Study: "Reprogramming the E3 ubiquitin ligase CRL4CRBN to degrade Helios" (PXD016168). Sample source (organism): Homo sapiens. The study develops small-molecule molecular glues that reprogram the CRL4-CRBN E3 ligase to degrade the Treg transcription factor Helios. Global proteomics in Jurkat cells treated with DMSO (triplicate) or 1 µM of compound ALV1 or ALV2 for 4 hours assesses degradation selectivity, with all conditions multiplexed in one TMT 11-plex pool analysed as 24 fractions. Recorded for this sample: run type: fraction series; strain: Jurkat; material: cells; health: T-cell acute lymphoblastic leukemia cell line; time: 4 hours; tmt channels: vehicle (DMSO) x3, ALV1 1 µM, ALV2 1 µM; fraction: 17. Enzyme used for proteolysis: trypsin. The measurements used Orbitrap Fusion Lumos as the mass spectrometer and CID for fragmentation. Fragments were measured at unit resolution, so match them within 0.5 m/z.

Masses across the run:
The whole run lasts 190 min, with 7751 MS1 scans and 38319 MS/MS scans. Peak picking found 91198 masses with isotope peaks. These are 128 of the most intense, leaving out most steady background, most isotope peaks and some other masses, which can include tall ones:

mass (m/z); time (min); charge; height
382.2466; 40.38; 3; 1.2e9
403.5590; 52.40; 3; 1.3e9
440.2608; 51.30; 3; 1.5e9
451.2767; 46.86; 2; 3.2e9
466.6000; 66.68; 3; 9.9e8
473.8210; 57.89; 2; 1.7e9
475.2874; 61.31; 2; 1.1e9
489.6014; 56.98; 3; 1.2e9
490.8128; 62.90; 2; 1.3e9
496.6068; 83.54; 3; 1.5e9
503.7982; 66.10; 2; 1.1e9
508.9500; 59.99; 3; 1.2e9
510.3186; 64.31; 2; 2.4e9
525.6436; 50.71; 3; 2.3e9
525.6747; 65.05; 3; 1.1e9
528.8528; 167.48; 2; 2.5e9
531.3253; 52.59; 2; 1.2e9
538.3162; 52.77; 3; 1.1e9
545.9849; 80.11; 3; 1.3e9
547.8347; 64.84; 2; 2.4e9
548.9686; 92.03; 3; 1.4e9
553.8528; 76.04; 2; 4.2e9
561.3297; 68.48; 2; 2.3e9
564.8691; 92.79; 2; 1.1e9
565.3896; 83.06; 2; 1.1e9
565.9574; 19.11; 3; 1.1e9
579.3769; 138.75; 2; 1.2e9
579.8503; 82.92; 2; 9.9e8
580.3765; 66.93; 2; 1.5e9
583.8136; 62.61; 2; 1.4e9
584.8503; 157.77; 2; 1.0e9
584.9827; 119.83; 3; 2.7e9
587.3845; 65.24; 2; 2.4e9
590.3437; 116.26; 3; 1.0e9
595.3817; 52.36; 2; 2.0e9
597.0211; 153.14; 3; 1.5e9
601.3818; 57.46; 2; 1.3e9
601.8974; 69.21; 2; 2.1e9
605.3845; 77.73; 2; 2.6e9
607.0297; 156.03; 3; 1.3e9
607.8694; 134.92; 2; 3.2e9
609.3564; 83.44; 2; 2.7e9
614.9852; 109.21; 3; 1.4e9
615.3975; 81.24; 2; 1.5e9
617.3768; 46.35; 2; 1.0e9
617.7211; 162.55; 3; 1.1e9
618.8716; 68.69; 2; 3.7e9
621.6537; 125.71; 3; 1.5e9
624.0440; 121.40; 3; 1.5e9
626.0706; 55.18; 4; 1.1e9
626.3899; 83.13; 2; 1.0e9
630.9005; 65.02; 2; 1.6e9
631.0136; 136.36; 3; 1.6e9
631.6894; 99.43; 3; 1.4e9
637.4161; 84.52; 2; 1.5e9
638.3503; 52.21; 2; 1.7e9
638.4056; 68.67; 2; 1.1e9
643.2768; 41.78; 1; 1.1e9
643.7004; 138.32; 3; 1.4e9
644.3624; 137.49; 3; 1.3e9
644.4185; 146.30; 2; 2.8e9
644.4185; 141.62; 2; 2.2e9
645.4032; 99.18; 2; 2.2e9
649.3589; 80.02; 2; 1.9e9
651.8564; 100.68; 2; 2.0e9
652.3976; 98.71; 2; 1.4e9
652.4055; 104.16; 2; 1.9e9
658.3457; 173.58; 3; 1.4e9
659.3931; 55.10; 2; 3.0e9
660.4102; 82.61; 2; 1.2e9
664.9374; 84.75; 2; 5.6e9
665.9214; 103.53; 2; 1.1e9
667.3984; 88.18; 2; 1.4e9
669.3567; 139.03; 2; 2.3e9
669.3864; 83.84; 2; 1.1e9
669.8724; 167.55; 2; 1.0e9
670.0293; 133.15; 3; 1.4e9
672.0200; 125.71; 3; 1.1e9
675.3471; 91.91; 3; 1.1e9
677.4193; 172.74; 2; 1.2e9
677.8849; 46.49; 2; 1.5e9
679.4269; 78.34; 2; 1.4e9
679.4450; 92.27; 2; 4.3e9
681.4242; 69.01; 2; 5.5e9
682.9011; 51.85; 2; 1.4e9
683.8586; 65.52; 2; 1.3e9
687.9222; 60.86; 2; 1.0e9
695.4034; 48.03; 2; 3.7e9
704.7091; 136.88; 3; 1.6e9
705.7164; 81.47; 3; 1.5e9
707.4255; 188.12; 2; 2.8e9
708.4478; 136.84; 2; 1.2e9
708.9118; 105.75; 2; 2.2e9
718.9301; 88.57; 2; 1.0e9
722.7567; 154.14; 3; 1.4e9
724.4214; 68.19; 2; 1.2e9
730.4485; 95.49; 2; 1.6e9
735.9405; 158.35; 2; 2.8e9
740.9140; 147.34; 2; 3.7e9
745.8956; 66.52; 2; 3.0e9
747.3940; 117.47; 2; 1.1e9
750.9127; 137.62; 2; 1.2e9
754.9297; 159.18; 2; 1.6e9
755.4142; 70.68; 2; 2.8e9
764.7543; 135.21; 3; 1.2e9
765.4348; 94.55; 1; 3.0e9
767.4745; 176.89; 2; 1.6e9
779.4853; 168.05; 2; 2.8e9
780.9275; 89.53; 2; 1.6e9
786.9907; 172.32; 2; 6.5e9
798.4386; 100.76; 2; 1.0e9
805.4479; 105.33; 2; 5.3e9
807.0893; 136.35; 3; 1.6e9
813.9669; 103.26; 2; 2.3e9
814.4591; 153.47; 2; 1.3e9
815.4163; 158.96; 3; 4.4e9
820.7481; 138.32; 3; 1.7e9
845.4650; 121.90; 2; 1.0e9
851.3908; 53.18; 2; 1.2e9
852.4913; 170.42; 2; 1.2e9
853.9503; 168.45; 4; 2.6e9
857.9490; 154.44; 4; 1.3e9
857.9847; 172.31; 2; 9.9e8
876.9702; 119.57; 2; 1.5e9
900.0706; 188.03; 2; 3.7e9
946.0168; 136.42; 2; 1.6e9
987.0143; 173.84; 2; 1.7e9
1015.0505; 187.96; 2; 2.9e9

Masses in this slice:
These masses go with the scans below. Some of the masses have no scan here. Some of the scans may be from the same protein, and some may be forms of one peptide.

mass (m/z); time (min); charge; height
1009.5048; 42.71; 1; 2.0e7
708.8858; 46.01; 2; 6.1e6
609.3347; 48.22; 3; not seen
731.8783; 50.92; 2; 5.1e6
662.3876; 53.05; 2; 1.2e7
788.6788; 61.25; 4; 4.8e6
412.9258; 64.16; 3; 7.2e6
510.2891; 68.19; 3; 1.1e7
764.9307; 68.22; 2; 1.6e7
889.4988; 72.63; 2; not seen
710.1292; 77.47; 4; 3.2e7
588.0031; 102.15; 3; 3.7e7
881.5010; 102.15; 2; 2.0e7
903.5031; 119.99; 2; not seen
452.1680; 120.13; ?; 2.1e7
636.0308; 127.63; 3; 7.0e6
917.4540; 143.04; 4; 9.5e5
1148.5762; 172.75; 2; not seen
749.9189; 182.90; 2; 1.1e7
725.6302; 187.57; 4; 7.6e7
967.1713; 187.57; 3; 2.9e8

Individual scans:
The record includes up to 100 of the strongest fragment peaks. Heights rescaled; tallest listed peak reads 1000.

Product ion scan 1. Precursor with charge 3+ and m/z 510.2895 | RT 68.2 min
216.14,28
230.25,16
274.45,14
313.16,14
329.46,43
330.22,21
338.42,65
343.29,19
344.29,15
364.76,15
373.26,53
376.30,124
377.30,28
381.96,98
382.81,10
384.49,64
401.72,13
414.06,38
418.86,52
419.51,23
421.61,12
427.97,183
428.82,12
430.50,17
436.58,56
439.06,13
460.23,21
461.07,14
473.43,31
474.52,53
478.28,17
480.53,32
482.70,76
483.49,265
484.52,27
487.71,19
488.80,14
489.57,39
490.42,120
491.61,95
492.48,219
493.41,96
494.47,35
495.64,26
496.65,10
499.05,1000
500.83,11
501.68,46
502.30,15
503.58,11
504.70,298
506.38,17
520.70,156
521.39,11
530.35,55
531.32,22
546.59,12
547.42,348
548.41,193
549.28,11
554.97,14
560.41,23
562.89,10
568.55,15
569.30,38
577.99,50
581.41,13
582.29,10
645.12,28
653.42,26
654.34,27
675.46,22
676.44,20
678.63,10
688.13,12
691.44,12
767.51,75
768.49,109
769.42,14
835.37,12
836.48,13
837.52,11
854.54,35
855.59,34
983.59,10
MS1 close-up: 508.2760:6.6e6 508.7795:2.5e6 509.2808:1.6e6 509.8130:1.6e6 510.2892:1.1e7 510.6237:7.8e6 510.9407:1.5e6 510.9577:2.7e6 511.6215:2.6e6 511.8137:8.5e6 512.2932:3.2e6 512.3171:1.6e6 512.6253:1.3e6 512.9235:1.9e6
Plausible peptides:
1) [TMT6plex]-LYFNSQGNK[TMT6plex], 99%
From: DmX-like protein 2 (DMXL2, Q8TDJ6)
Identified fragments:
y4++: 338.42
y1+: 376.30
y1+ M+1: 377.30
y5++: 381.96
b4++: 384.49
b5++: 427.97
y2-NH3+: 473.43
y2+: 490.42
parent-H2O+++: 504.70
b7++: 520.70
y3-NH3+: 530.35
y3-NH3+ M+1: 531.32
y3+: 547.42
b3+: 653.42
y4+: 675.46
b4+: 767.51
b5+: 854.54

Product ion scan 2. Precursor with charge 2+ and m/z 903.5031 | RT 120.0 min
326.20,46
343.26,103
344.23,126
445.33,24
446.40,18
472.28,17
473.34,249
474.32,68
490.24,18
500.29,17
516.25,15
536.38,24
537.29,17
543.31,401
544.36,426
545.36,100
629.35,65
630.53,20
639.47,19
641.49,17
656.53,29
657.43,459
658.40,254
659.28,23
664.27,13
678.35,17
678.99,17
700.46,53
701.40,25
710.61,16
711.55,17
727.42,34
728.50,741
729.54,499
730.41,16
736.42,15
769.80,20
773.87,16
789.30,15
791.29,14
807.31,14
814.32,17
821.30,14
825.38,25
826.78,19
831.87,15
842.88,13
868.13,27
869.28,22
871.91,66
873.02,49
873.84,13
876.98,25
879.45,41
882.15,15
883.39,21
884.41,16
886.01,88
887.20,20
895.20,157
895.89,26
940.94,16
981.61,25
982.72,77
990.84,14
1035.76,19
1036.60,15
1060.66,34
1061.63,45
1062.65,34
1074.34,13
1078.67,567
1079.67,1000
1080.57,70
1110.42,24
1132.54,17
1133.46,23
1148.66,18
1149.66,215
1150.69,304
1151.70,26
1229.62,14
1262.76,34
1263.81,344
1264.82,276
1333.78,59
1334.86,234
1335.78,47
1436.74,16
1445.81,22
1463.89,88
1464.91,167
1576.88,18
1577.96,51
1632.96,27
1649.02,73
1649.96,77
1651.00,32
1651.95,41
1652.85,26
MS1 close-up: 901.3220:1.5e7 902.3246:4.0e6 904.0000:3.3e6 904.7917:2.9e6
Plausible peptides:
1) [TMT6plex]-NEALAPPLLDAEPAR, 99%
From: Alpha-1,6-mannosyl-glycoprotein 2-beta-N-acetylglucosaminyltransferase (MGAT2, Q10469)
Identified fragments:
y3-NH3+: 326.20
y3+: 343.26
b1+: 344.23
a2+: 445.33
b2+: 473.34
b2+ M+1: 474.32
y5+: 543.31
b3+: 544.36
b3+ M+1: 545.36
b4+: 657.43
y6+: 658.40
y6+ M+1: 659.28
a5+: 700.46
b5+: 728.50
y9+: 981.61
y10-H2O+: 1060.66
y10-NH3+: 1061.63
y10-NH3+ M+1: 1062.65
y10+: 1078.67
y11+: 1149.66
y12+: 1262.76
b10+: 1263.81
b10+ M+1: 1264.82
y13+: 1333.78
b11+: 1334.86
b11+ M+1: 1335.78
b12+: 1463.89

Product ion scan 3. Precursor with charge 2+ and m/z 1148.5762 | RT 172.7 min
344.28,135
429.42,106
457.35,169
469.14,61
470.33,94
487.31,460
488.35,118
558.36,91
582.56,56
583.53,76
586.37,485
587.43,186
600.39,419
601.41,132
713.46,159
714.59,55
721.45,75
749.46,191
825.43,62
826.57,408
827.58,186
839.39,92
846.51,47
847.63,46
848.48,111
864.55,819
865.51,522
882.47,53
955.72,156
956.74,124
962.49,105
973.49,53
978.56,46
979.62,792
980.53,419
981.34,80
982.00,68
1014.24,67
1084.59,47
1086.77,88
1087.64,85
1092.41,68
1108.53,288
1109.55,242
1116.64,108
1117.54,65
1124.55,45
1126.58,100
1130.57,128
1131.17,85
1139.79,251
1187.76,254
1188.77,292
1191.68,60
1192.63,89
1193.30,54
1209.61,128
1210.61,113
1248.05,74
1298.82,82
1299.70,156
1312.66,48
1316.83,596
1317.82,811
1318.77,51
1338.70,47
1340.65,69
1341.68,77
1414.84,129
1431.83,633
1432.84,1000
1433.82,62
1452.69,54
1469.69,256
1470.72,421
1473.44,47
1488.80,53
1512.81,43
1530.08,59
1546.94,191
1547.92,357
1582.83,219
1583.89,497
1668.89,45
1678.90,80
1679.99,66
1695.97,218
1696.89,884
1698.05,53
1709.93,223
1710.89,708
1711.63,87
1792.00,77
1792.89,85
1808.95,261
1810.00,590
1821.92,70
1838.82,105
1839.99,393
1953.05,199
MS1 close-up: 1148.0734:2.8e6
Plausible peptides:
1) [TMT6plex]-NLEYDDETMELILPSGAR with an M+1 precursor, 99%
From: Cytoplasmic 60S subunit biogenesis factor ZNF622 (ZNF622, Q969S3)
Identified fragments:
b1+: 344.28
a2+: 429.42
b2+: 457.35
y5-NH3+: 470.33
y5+: 487.31
y5+ M+1: 488.35
a3+: 558.36
b3+: 586.37
b3+ M+1: 587.43
y6+: 600.39
y6+ M+1: 601.41
y7+: 713.46
y7+ M+1: 714.59
a4+: 721.45
b4+: 749.46
y8+: 826.57
y8+ M+1: 827.58
b5-H2O+: 846.51
b5+: 864.55
b5+ M+1: 865.51
y9+: 955.72
b6-NH3+: 962.49
b6+: 979.62
b6+ M+1: 980.53
y10+: 1086.77
b7+: 1108.53
b7+ M+1: 1109.55
y11+: 1187.76
b8-H2O+: 1191.68
b8-NH3+: 1192.63
b8+: 1209.61
b8+ M+1: 1210.61
y12-H2O+: 1298.82
y12-NH3+: 1299.70
a9+: 1312.66
y12+: 1316.83
b9+: 1340.65
y13-NH3+: 1414.84
y13+: 1431.83
b10-NH3+: 1452.69
b10+: 1469.69
y14+: 1546.94
b11+: 1582.83
b12-NH3+: 1678.90
b12-NH3+ M+1: 1679.99
b12+: 1695.97
y15+: 1709.93
b13-NH3+: 1792.00
b13-NH3+ M+1: 1792.89
b13+: 1808.95
y16-NH3+: 1821.92
y16+: 1838.82

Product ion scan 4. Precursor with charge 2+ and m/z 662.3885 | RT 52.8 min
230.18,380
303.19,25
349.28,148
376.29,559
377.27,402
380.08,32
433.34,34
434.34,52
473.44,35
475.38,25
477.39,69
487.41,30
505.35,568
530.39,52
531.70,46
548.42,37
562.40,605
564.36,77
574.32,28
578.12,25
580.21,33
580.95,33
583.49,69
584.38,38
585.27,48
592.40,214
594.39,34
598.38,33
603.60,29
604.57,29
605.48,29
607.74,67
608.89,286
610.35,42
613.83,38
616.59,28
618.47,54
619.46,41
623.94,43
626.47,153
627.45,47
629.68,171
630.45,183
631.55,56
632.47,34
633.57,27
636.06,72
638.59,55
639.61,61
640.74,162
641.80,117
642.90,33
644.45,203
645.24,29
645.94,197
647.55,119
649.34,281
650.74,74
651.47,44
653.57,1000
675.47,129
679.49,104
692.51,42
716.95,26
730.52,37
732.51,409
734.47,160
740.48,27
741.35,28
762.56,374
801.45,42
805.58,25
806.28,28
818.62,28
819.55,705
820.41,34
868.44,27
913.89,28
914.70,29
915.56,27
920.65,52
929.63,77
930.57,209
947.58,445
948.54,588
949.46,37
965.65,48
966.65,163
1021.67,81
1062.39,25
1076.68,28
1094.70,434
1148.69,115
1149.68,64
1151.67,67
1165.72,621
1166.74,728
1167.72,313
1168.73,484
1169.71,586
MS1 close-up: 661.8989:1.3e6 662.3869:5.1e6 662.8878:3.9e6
Plausible peptides:
1) [TMT6plex]-FQSGIGEK[TMT6plex], 99%
From: Peroxisomal carnitine O-octanoyltransferase (CROT, Q9UKG9)
Identified fragments:
a1+: 349.28
y1+: 376.29
a2+: 477.39
y2+ or b2+: 505.35
y3+: 562.40
a3+: 564.36
b3-H2O+: 574.32
b3+: 592.40
b4+: 649.34
parent-H2O++: 653.57
y4+: 675.47
y5+: 732.51
a5+: 734.47
b5+: 762.56
y6+: 819.55
y6+ M+1: 820.41
y7-H2O+: 929.63
b7-H2O+ or y7-NH3+: 930.57
y7+: 947.58
b7+: 948.54
b7+ M+1: 949.46

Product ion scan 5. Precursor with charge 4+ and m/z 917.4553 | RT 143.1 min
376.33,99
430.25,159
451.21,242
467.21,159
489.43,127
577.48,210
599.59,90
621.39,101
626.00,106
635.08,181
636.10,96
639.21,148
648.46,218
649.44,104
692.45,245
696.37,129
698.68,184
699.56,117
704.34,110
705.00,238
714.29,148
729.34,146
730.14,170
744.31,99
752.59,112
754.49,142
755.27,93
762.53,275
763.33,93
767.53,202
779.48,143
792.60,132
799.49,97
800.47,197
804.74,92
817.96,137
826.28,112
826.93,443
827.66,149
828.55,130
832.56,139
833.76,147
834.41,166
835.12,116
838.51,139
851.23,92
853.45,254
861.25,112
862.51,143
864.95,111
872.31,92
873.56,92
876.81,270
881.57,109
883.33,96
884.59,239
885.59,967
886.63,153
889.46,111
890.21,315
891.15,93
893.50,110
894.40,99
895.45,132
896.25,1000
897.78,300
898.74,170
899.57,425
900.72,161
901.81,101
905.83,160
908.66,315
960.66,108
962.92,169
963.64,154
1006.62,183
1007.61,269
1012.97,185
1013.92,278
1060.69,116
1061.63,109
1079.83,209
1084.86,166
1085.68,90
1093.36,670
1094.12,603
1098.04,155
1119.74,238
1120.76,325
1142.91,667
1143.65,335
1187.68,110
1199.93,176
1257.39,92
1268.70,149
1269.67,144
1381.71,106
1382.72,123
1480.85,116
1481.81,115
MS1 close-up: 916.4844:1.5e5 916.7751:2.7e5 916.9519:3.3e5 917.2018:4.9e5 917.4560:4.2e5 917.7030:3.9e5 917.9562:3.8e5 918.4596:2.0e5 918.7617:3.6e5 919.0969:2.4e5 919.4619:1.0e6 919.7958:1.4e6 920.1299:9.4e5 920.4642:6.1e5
Plausible peptides:
1) [TMT6plex]-TVFAGSSC[Carbamidomethyl]NDIVC[Carbamidomethyl]TEQC[Carbamidomethyl]VMSGHFDK[TMT6plex]K[TMT6plex] with an M+2 precursor, 98%
From: Autophagy-related protein 16-1 (ATG16L1, Q676U5)
Identified fragments:
y1+: 376.33
b2+: 430.25
b3+: 577.48
b4+: 648.46
b4+ M+1: 649.44
b6+: 792.60
y13++: 1012.97
y14++: 1093.36
b18-H2O++: 1120.76
y15++: 1142.91
b10+: 1268.70
b10+ M+1: 1269.67
b11+: 1381.71
b12+ or y21++: 1480.85

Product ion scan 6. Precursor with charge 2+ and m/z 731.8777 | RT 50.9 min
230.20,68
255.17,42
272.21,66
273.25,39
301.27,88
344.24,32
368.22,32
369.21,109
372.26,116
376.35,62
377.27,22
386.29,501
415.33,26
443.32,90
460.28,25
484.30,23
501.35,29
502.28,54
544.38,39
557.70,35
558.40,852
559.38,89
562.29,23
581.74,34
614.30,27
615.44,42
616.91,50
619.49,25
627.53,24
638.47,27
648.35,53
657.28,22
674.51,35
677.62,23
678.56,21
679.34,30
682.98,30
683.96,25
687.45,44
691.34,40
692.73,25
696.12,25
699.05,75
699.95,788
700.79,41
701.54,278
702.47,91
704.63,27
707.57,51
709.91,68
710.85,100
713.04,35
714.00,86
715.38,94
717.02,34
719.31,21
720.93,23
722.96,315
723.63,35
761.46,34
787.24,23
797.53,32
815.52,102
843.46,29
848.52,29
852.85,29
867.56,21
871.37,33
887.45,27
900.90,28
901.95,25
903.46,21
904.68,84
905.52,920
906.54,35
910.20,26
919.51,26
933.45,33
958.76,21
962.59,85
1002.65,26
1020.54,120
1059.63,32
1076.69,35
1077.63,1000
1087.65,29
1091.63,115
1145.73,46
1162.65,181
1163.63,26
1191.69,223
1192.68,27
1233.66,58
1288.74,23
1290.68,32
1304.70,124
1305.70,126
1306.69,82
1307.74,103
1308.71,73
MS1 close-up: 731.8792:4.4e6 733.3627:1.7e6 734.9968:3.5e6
Plausible peptides:
1) [TMT6plex]-AAADGSLFDNPR, 99%
From: ATP-dependent DNA helicase DDX31 (DDX31, Q9H8H2)
Identified fragments:
y2-NH3+: 255.17
y2+: 272.21
b1+: 301.27
a2+: 344.24
y3-NH3+: 369.21
b2+: 372.26
y3+: 386.29
a3+: 415.33
b3+: 443.32
y4-NH3+: 484.30
y4+: 501.35
b4+: 558.40
b4+ M+1: 559.38
b5+: 615.44
y5+: 648.35
b6+: 702.47
parent-H2O++: 722.96
y6+: 761.46
b7-H2O+: 797.53
b7+: 815.52
y7+: 848.52
y8-H2O+: 887.45
y8+: 905.52
y8+ M+1: 906.54
b8+: 962.59
y9+: 1020.54
b9-H2O+: 1059.63
b9+: 1077.63
y10+: 1091.63
y11+: 1162.65
b10+: 1191.69
b10+ M+1: 1192.68
b11+: 1288.74

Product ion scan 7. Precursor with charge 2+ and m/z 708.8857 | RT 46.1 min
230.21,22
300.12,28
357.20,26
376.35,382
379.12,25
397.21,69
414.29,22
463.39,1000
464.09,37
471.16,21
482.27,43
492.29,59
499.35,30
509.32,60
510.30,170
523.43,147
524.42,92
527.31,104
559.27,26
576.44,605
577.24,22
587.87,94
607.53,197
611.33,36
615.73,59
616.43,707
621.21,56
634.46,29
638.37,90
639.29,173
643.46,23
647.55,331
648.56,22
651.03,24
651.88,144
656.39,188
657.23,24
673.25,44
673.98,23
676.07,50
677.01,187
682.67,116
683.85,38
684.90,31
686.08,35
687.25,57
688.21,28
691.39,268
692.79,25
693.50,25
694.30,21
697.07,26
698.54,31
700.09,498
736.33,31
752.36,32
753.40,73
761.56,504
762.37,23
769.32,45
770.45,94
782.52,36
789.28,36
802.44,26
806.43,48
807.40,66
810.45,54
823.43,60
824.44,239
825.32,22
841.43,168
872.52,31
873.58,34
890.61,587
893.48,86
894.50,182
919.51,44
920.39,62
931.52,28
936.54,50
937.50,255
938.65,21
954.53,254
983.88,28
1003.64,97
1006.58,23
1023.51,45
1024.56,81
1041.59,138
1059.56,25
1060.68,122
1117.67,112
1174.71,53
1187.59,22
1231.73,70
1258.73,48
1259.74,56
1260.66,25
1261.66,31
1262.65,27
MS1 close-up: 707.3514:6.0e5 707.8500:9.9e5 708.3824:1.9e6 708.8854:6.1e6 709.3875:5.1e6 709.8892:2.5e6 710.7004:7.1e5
Plausible peptides:
1) NAGGGGLENALSK[TMT6plex], 99%
From: Immunity-related GTPase family Q protein (IRGQ, Q8WZA9)
Identified fragments:
b4+: 300.12
b5+: 357.20
y1+: 376.35
b6-NH3+: 397.21
b6+: 414.29
y2+: 463.39
a7+: 499.35
b7-H2O+: 509.32
b7-NH3+: 510.30
b7+: 527.31
y3+: 576.44
y10++: 587.87
y11-H2O++: 607.53
y11++: 616.43
b8-H2O+: 638.37
b8-NH3+: 639.29
y4+: 647.55
y4+ M+1: 648.56
y12++: 651.88
b8+: 656.39
b8+ M+1: 657.23
parent-H2O++: 700.09
b9-H2O+: 752.36
b9-NH3+: 753.40
y5+: 761.56
y5+ M+1: 762.37
b9+: 770.45
b10-H2O+: 823.43
b10-NH3+: 824.44
b10-NH3+ M+1: 825.32
b10+: 841.43
y6-H2O+: 872.52
y6-NH3+: 873.58
y6+: 890.61
b11-H2O+: 936.54
b11-NH3+: 937.50
b11-NH3+ M+1: 938.65
b11+: 954.53
y7+: 1003.64
b12-H2O+: 1023.51
b12-NH3+: 1024.56
b12+: 1041.59
y8+: 1060.68
y9+: 1117.67
y10+: 1174.71
y11+: 1231.73

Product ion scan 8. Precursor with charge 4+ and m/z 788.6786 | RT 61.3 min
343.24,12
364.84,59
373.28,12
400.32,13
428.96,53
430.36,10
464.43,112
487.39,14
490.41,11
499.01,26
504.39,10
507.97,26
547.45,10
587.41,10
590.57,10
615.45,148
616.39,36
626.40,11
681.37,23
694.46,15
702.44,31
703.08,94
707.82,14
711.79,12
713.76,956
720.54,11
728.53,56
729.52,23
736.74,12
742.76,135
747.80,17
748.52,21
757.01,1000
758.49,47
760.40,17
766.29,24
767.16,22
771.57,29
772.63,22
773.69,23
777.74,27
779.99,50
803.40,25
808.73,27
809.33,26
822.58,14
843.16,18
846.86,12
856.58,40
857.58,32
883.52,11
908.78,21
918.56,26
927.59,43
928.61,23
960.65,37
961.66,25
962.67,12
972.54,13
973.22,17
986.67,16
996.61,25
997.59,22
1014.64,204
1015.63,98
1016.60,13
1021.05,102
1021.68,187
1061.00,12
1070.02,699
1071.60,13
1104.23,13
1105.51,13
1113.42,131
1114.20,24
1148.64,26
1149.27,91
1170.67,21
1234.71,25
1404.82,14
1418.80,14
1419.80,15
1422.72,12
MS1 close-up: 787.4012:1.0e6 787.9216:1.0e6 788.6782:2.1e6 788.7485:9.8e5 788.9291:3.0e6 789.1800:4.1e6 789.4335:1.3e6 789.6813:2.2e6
Plausible peptides:
1) [TMT6plex]-AEGQLQASPPGAAEGHLEK[TMT6plex]PVPEPQR, 99%
From: Isoform 2 of NADH dehydrogenase [ubiquinone] flavoprotein 3, mitochondrial (NDUFV3, P56181-2)
Identified fragments:
b7++: 464.43
b4+: 615.45
b4+ M+1: 616.39
y18+++: 713.76
b5+: 728.53
b5+ M+1: 729.52
y19+++: 742.76
b6+: 856.58
y14++: 908.78
b7+: 927.59
b7+ M+1: 928.61
b8-H2O+: 996.61
b8+: 1014.64
b8+ M+1: 1015.63
y17++: 1021.05
y18++: 1070.02
y19++: 1113.42
y20++: 1148.64

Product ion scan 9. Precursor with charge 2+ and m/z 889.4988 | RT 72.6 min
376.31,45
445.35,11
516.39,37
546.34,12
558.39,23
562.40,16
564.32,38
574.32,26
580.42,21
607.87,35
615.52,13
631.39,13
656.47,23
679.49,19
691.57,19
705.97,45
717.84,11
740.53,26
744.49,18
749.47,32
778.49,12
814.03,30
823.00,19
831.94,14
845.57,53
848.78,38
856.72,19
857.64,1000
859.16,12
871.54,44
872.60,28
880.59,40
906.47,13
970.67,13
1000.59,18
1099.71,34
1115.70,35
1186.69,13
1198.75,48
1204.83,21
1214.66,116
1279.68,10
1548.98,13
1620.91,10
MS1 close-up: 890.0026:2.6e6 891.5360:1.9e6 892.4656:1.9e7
Plausible peptides:
1) [TMT6plex]-AGSEGLQQVVGM[Oxidation]K[TMT6plex], 90%
From: Immunity-related GTPase family Q protein (IRGQ, Q8WZA9)
Identified fragments:
y1+: 376.31
b3+: 445.35
y3-H2O+: 562.40
b4+: 574.32
y3+: 580.42
b5+: 631.39
y4+: 679.49
b6+: 744.49
b7+: 872.60
parent-H2O++: 880.59
b8+: 1000.59
b9+: 1099.71
b10+: 1198.75
y9+: 1204.83

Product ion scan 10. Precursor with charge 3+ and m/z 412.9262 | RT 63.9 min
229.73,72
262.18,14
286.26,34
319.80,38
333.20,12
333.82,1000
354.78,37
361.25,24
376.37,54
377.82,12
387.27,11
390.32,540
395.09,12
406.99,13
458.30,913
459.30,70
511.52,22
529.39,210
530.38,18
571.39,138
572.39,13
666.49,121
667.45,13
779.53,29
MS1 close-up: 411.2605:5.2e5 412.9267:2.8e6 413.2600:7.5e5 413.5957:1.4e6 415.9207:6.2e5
Plausible peptides:
1) [TMT6plex]-VSIHLPVSR, 99%
From: E3 ubiquitin-protein ligase UBR2 (UBR2, Q8IWV8)
Identified fragments:
y4++: 229.73
y2+: 262.18
y5++: 286.26
b4++: 333.82
y6++: 354.78
y3+: 361.25
b5++: 390.32
y4+: 458.30
y4+ M+1: 459.30
b3-H2O+: 511.52
b3+: 529.39
b3+ M+1: 530.38
y5+: 571.39
y5+ M+1: 572.39
b4+: 666.49
b4+ M+1: 667.45
b5+: 779.53

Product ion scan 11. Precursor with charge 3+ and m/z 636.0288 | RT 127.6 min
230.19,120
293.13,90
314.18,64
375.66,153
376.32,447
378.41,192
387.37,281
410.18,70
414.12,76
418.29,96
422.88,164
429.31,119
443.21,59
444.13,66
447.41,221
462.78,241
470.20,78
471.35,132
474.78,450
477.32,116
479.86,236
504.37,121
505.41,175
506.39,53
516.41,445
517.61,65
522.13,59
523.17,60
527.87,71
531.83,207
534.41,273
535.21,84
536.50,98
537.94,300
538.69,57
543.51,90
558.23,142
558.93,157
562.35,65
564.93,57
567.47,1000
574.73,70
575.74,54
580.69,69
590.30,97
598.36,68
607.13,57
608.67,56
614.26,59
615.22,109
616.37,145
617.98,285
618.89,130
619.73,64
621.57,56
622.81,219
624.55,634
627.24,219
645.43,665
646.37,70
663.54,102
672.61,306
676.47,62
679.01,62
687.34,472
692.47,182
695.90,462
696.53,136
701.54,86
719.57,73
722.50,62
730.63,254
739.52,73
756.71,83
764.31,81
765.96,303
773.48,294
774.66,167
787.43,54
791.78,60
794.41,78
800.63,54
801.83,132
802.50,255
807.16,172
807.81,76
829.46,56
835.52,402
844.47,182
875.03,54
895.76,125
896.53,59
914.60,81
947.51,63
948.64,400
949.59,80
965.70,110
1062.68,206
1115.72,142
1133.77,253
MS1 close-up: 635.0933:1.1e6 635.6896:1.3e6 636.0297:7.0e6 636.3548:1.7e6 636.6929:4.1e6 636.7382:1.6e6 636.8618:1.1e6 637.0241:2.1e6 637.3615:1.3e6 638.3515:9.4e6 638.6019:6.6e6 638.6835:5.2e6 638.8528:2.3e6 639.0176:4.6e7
Plausible peptides: unassigned

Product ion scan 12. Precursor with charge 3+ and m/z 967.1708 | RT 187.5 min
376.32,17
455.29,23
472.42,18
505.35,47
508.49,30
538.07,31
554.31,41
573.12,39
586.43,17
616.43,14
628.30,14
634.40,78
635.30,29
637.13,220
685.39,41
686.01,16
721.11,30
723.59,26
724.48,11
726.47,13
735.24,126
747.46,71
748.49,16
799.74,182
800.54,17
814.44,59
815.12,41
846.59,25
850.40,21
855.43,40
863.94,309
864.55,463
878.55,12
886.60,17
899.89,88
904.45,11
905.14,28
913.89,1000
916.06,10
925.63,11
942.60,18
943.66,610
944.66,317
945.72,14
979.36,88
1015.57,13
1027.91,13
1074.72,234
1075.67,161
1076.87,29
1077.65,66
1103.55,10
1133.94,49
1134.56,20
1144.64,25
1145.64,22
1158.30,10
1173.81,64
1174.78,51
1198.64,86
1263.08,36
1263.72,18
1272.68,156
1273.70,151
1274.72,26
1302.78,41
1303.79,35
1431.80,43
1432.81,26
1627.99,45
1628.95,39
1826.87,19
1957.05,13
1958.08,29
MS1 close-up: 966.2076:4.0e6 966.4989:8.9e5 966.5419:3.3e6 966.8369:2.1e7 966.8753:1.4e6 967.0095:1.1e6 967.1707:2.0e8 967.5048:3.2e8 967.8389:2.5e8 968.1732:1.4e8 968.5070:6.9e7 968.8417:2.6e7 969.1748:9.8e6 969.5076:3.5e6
Plausible peptides:
1) [TMT6plex]-VWAHYEEQPVEEVMPVLEEK[TMT6plex], 99%
From: Staphylococcal nuclease domain-containing protein 1 (SND1, Q7KZF4)
Identified fragments:
y1+: 376.32
y2+: 505.35
b6++: 508.49
y7++: 538.07
b3+: 586.43
y3+: 634.40
y3+ M+1: 635.30
b8++: 637.13
b9++: 685.39
b4+: 723.59
b4+ M+1: 724.48
b10++: 735.24
y4+: 747.46
y4+ M+1: 748.49
b11++: 799.74
y12++: 814.44
y5+: 846.59
b12++: 863.94
b13++: 913.89
y6+: 943.66
y6+ M+1: 944.66
b14++: 979.36
b6+: 1015.57
y7+: 1074.72
y7+ M+1: 1075.67
b7+: 1144.64
b7+ M+1: 1145.64
y8+: 1173.81
y8+ M+1: 1174.78
b8+: 1272.68
b8+ M+1: 1273.70
y9+: 1302.78
y9+ M+1: 1303.79
y10+: 1431.80
y10+ M+1: 1432.81
y12+: 1627.99
y12+ M+1: 1628.95
b14+: 1957.05

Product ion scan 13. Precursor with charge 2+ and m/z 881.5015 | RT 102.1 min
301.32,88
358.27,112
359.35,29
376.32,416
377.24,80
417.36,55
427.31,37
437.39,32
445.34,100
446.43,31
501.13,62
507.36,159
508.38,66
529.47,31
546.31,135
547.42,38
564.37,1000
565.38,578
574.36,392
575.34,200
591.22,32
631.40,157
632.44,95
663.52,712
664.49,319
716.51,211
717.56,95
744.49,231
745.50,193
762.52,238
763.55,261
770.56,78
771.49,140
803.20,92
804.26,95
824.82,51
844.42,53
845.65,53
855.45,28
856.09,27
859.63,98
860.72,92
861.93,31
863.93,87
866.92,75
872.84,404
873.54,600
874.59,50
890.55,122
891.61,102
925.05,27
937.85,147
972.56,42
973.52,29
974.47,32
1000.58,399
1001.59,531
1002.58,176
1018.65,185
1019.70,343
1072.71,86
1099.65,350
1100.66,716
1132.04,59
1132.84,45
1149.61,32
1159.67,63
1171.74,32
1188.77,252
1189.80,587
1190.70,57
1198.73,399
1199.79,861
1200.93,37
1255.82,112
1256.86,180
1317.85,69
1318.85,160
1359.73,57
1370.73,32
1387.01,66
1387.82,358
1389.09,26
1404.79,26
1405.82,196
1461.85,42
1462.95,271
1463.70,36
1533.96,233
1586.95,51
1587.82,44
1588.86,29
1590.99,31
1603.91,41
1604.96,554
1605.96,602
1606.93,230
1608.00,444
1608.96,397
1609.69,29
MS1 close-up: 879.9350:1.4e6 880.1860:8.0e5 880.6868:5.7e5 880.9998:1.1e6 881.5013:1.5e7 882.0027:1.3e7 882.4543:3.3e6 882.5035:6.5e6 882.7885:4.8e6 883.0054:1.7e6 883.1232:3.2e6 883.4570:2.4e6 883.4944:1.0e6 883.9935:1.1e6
Relative to scan 9, the neutral mass is about 15.99 Da lighter. Recurring here: that scan's b3+, b4+, b5+, b6+, b8+, b9+, b10+ and y1+. Shifted by that mass: that scan's y3+ to 564.37, y4+ to 663.52, y9+ to 1188.77.
Plausible peptides:
1) [TMT6plex]-AGSEGLQQVVGMK[TMT6plex], 99%
From: Immunity-related GTPase family Q protein (IRGQ, Q8WZA9)
Identified fragments:
b1+: 301.32
b2+: 358.27
y1+: 376.32
y1+ M+1: 377.24
a3+: 417.36
b3-H2O+: 427.31
b3+: 445.34
b3+ M+1: 446.43
y2+: 507.36
y2+ M+1: 508.38
a4+: 546.31
y3+: 564.37
b4+: 574.36
b4+ M+1: 575.34
b5+: 631.40
y4+: 663.52
y4+ M+1: 664.49
a6+: 716.51
b6+: 744.49
y5+: 762.52
b7-NH3+: 855.45
parent-H2O++: 872.84
y6+: 890.55
a8+: 972.56
b8+: 1000.58
y7-NH3+: 1001.59
y7-NH3+ M+1: 1002.58
y7+: 1018.65
b9+: 1099.65
y9-NH3+: 1171.74
y9+: 1188.77
b10+: 1198.73
b11+: 1255.82
y10+: 1317.85
y11-NH3+: 1387.82
y11+: 1404.79
y12+: 1461.85

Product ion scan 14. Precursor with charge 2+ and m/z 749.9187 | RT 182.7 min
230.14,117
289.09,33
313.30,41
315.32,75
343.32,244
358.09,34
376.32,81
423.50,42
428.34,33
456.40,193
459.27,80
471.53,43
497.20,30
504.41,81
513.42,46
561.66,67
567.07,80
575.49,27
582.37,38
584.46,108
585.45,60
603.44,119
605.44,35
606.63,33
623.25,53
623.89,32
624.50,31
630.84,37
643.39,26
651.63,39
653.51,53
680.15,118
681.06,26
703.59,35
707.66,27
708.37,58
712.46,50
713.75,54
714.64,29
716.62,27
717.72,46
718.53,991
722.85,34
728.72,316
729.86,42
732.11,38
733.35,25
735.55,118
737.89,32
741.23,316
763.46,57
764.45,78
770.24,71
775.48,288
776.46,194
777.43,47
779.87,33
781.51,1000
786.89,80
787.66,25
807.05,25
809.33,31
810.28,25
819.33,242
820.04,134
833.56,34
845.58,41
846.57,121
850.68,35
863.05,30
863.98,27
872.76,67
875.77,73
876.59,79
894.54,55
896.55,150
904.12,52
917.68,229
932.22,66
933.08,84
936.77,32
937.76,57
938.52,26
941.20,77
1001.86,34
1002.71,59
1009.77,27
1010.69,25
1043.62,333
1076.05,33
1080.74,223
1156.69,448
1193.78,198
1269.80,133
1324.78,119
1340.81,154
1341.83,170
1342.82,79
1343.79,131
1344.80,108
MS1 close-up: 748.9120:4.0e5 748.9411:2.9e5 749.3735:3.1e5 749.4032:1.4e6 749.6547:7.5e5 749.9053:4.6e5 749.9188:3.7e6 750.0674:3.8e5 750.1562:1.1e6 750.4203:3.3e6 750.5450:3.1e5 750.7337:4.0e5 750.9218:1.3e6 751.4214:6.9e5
Plausible peptides:
1) [TMT6plex]-LLFDQAYLMR, 99%
From: ATPase family AAA domain-containing protein 2B (ATAD2B, Q9ULI0)
Identified fragments:
a1+: 315.32
b1+: 343.32
b2+: 456.40
a3+: 575.49
y4+: 582.37
b3+: 603.44
y5+: 653.51
b4+: 718.53
parent-H2O++: 741.23
y6-H2O+: 763.46
y6-NH3+: 764.45
y6+: 781.51
b5+: 846.57
y7+: 896.55
b6+: 917.68
y8+: 1043.62
b7+: 1080.74
y9+: 1156.69
b8+: 1193.78
b9+: 1324.78

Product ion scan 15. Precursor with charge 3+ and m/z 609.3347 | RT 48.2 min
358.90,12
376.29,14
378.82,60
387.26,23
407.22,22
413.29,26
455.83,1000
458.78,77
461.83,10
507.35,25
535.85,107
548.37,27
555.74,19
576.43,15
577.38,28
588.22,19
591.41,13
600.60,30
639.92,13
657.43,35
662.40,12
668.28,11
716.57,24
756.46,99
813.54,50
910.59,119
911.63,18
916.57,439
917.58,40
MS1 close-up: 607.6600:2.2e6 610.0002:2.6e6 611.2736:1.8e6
Plausible peptides:
1) [TMT6plex]-AVQEVC[Carbamidomethyl]PPPAGDK[TMT6plex], 99%
From: ATP-dependent DNA helicase DDX31 (DDX31, Q9H8H2)
Identified fragments:
b5++: 378.82
y6++: 407.22
y7++: 455.83
b6++: 458.78
b7++: 507.35
y8++: 535.85
y3+: 548.37
b4+: 657.43
y5+: 716.57
b5+: 756.46
y6+: 813.54
y7+: 910.59
y7+ M+1: 911.63
b6+: 916.57
b6+ M+1: 917.58

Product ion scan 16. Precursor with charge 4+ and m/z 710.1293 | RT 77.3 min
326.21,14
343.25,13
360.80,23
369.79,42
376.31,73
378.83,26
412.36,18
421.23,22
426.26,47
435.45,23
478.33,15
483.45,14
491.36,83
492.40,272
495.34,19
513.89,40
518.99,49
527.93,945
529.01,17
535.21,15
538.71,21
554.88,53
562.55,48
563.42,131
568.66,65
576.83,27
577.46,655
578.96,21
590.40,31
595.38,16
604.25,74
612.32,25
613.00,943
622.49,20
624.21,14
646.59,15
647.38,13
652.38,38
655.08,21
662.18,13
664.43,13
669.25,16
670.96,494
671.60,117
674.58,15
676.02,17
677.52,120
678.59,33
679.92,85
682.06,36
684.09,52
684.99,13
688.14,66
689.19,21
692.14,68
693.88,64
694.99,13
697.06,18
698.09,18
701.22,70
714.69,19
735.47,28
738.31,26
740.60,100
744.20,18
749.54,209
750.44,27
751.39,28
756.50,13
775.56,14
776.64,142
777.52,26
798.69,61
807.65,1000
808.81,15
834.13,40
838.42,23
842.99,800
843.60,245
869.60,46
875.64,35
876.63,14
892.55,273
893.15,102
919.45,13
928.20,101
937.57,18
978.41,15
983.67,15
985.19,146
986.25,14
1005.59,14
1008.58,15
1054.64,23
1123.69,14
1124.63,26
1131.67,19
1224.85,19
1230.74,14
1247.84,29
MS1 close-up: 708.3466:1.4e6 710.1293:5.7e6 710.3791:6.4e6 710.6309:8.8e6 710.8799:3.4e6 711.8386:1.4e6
Plausible peptides:
1) [TMT6plex]-QHSSSINAVAWSPSGSHVVSVDK[TMT6plex], 99%
From: Autophagy-related protein 16-1 (ATG16L1, Q676U5)
Identified fragments:
y1+: 376.31
b5++: 378.83
b6++: 435.45
y2+: 491.36
b7++: 492.40
b8++: 527.93
b9++: 577.46
y3+: 590.40
b10++: 613.00
b4-NH3+: 652.38
y11++: 670.96
y4+: 677.52
y4+ M+1: 678.59
b12-H2O++: 740.60
b12++: 749.54
y5+: 776.64
y5+ M+1: 777.52
y13++: 807.65
y14++: 842.99
b6+: 869.60
y6+: 875.64
y6+ M+1: 876.63
y15++: 892.55
y16++: 928.20
y17++: 985.19
b8+: 1054.64
b20++: 1124.63

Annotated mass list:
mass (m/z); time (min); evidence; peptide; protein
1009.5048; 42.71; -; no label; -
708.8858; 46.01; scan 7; NAGGGGLENALSK[TMT6plex]; IRGQ
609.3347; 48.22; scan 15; [TMT6plex]-AVQEVC[Carbamidomethyl]PPPAGDK[TMT6plex]; DDX31
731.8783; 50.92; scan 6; [TMT6plex]-AAADGSLFDNPR; DDX31
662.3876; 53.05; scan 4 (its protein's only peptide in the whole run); [TMT6plex]-FQSGIGEK[TMT6plex]; CROT (rests on one peptide)
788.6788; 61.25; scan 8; [TMT6plex]-AEGQLQASPPGAAEGHLEK[TMT6plex]PVPEPQR; NDUFV3
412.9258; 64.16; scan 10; [TMT6plex]-VSIHLPVSR; UBR2
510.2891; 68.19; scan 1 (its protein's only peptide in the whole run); [TMT6plex]-LYFNSQGNK[TMT6plex]; DMXL2 (rests on one peptide)
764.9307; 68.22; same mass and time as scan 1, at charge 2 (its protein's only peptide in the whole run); [TMT6plex]-LYFNSQGNK[TMT6plex]; DMXL2 (rests on one peptide)
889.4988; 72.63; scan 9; [TMT6plex]-AGSEGLQQVVGM[Oxidation]K[TMT6plex]; IRGQ
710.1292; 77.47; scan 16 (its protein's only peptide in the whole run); [TMT6plex]-QHSSSINAVAWSPSGSHVVSVDK[TMT6plex]; ATG16L1 (rests on one peptide)
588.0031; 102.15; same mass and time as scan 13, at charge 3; [TMT6plex]-AGSEGLQQVVGMK[TMT6plex]; IRGQ
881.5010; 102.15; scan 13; [TMT6plex]-AGSEGLQQVVGMK[TMT6plex]; IRGQ
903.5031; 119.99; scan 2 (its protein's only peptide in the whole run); [TMT6plex]-NEALAPPLLDAEPAR; MGAT2 (rests on one peptide)
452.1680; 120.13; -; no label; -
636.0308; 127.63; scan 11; no label; -
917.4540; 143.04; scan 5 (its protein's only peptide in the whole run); [TMT6plex]-TVFAGSSC[Carbamidomethyl]NDIVC[Carbamidomethyl]TEQC[Carbamidomethyl]VMSGHFDK[TMT6plex]K[TMT6plex] with an M+2 precursor; ATG16L1 (rests on one peptide)
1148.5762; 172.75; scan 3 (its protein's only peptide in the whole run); [TMT6plex]-NLEYDDETMELILPSGAR with an M+1 precursor; ZNF622 (rests on one peptide)
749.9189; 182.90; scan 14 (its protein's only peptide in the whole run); [TMT6plex]-LLFDQAYLMR; ATAD2B (rests on one peptide)
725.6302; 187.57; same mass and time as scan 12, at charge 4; [TMT6plex]-VWAHYEEQPVEEVMPVLEEK[TMT6plex]; SND1
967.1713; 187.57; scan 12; [TMT6plex]-VWAHYEEQPVEEVMPVLEEK[TMT6plex]; SND1

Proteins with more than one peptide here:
- Scans 5 and 16: 2 peptides of Autophagy-related protein 16-1 (ATG16L1, Q676U5). These scans cover residues 445-470 and 575-597 of its 607 residues.
- Scans 6 and 15: 2 peptides of ATP-dependent DNA helicase DDX31 (DDX31, Q9H8H2). These scans cover residues 107-118 and 459-471 of its 851 residues.
- Scans 7, 9 and 13: 2 peptides of Immunity-related GTPase family Q protein (IRGQ, Q8WZA9). These scans cover residues 356-368 and 389-401 of its 623 residues.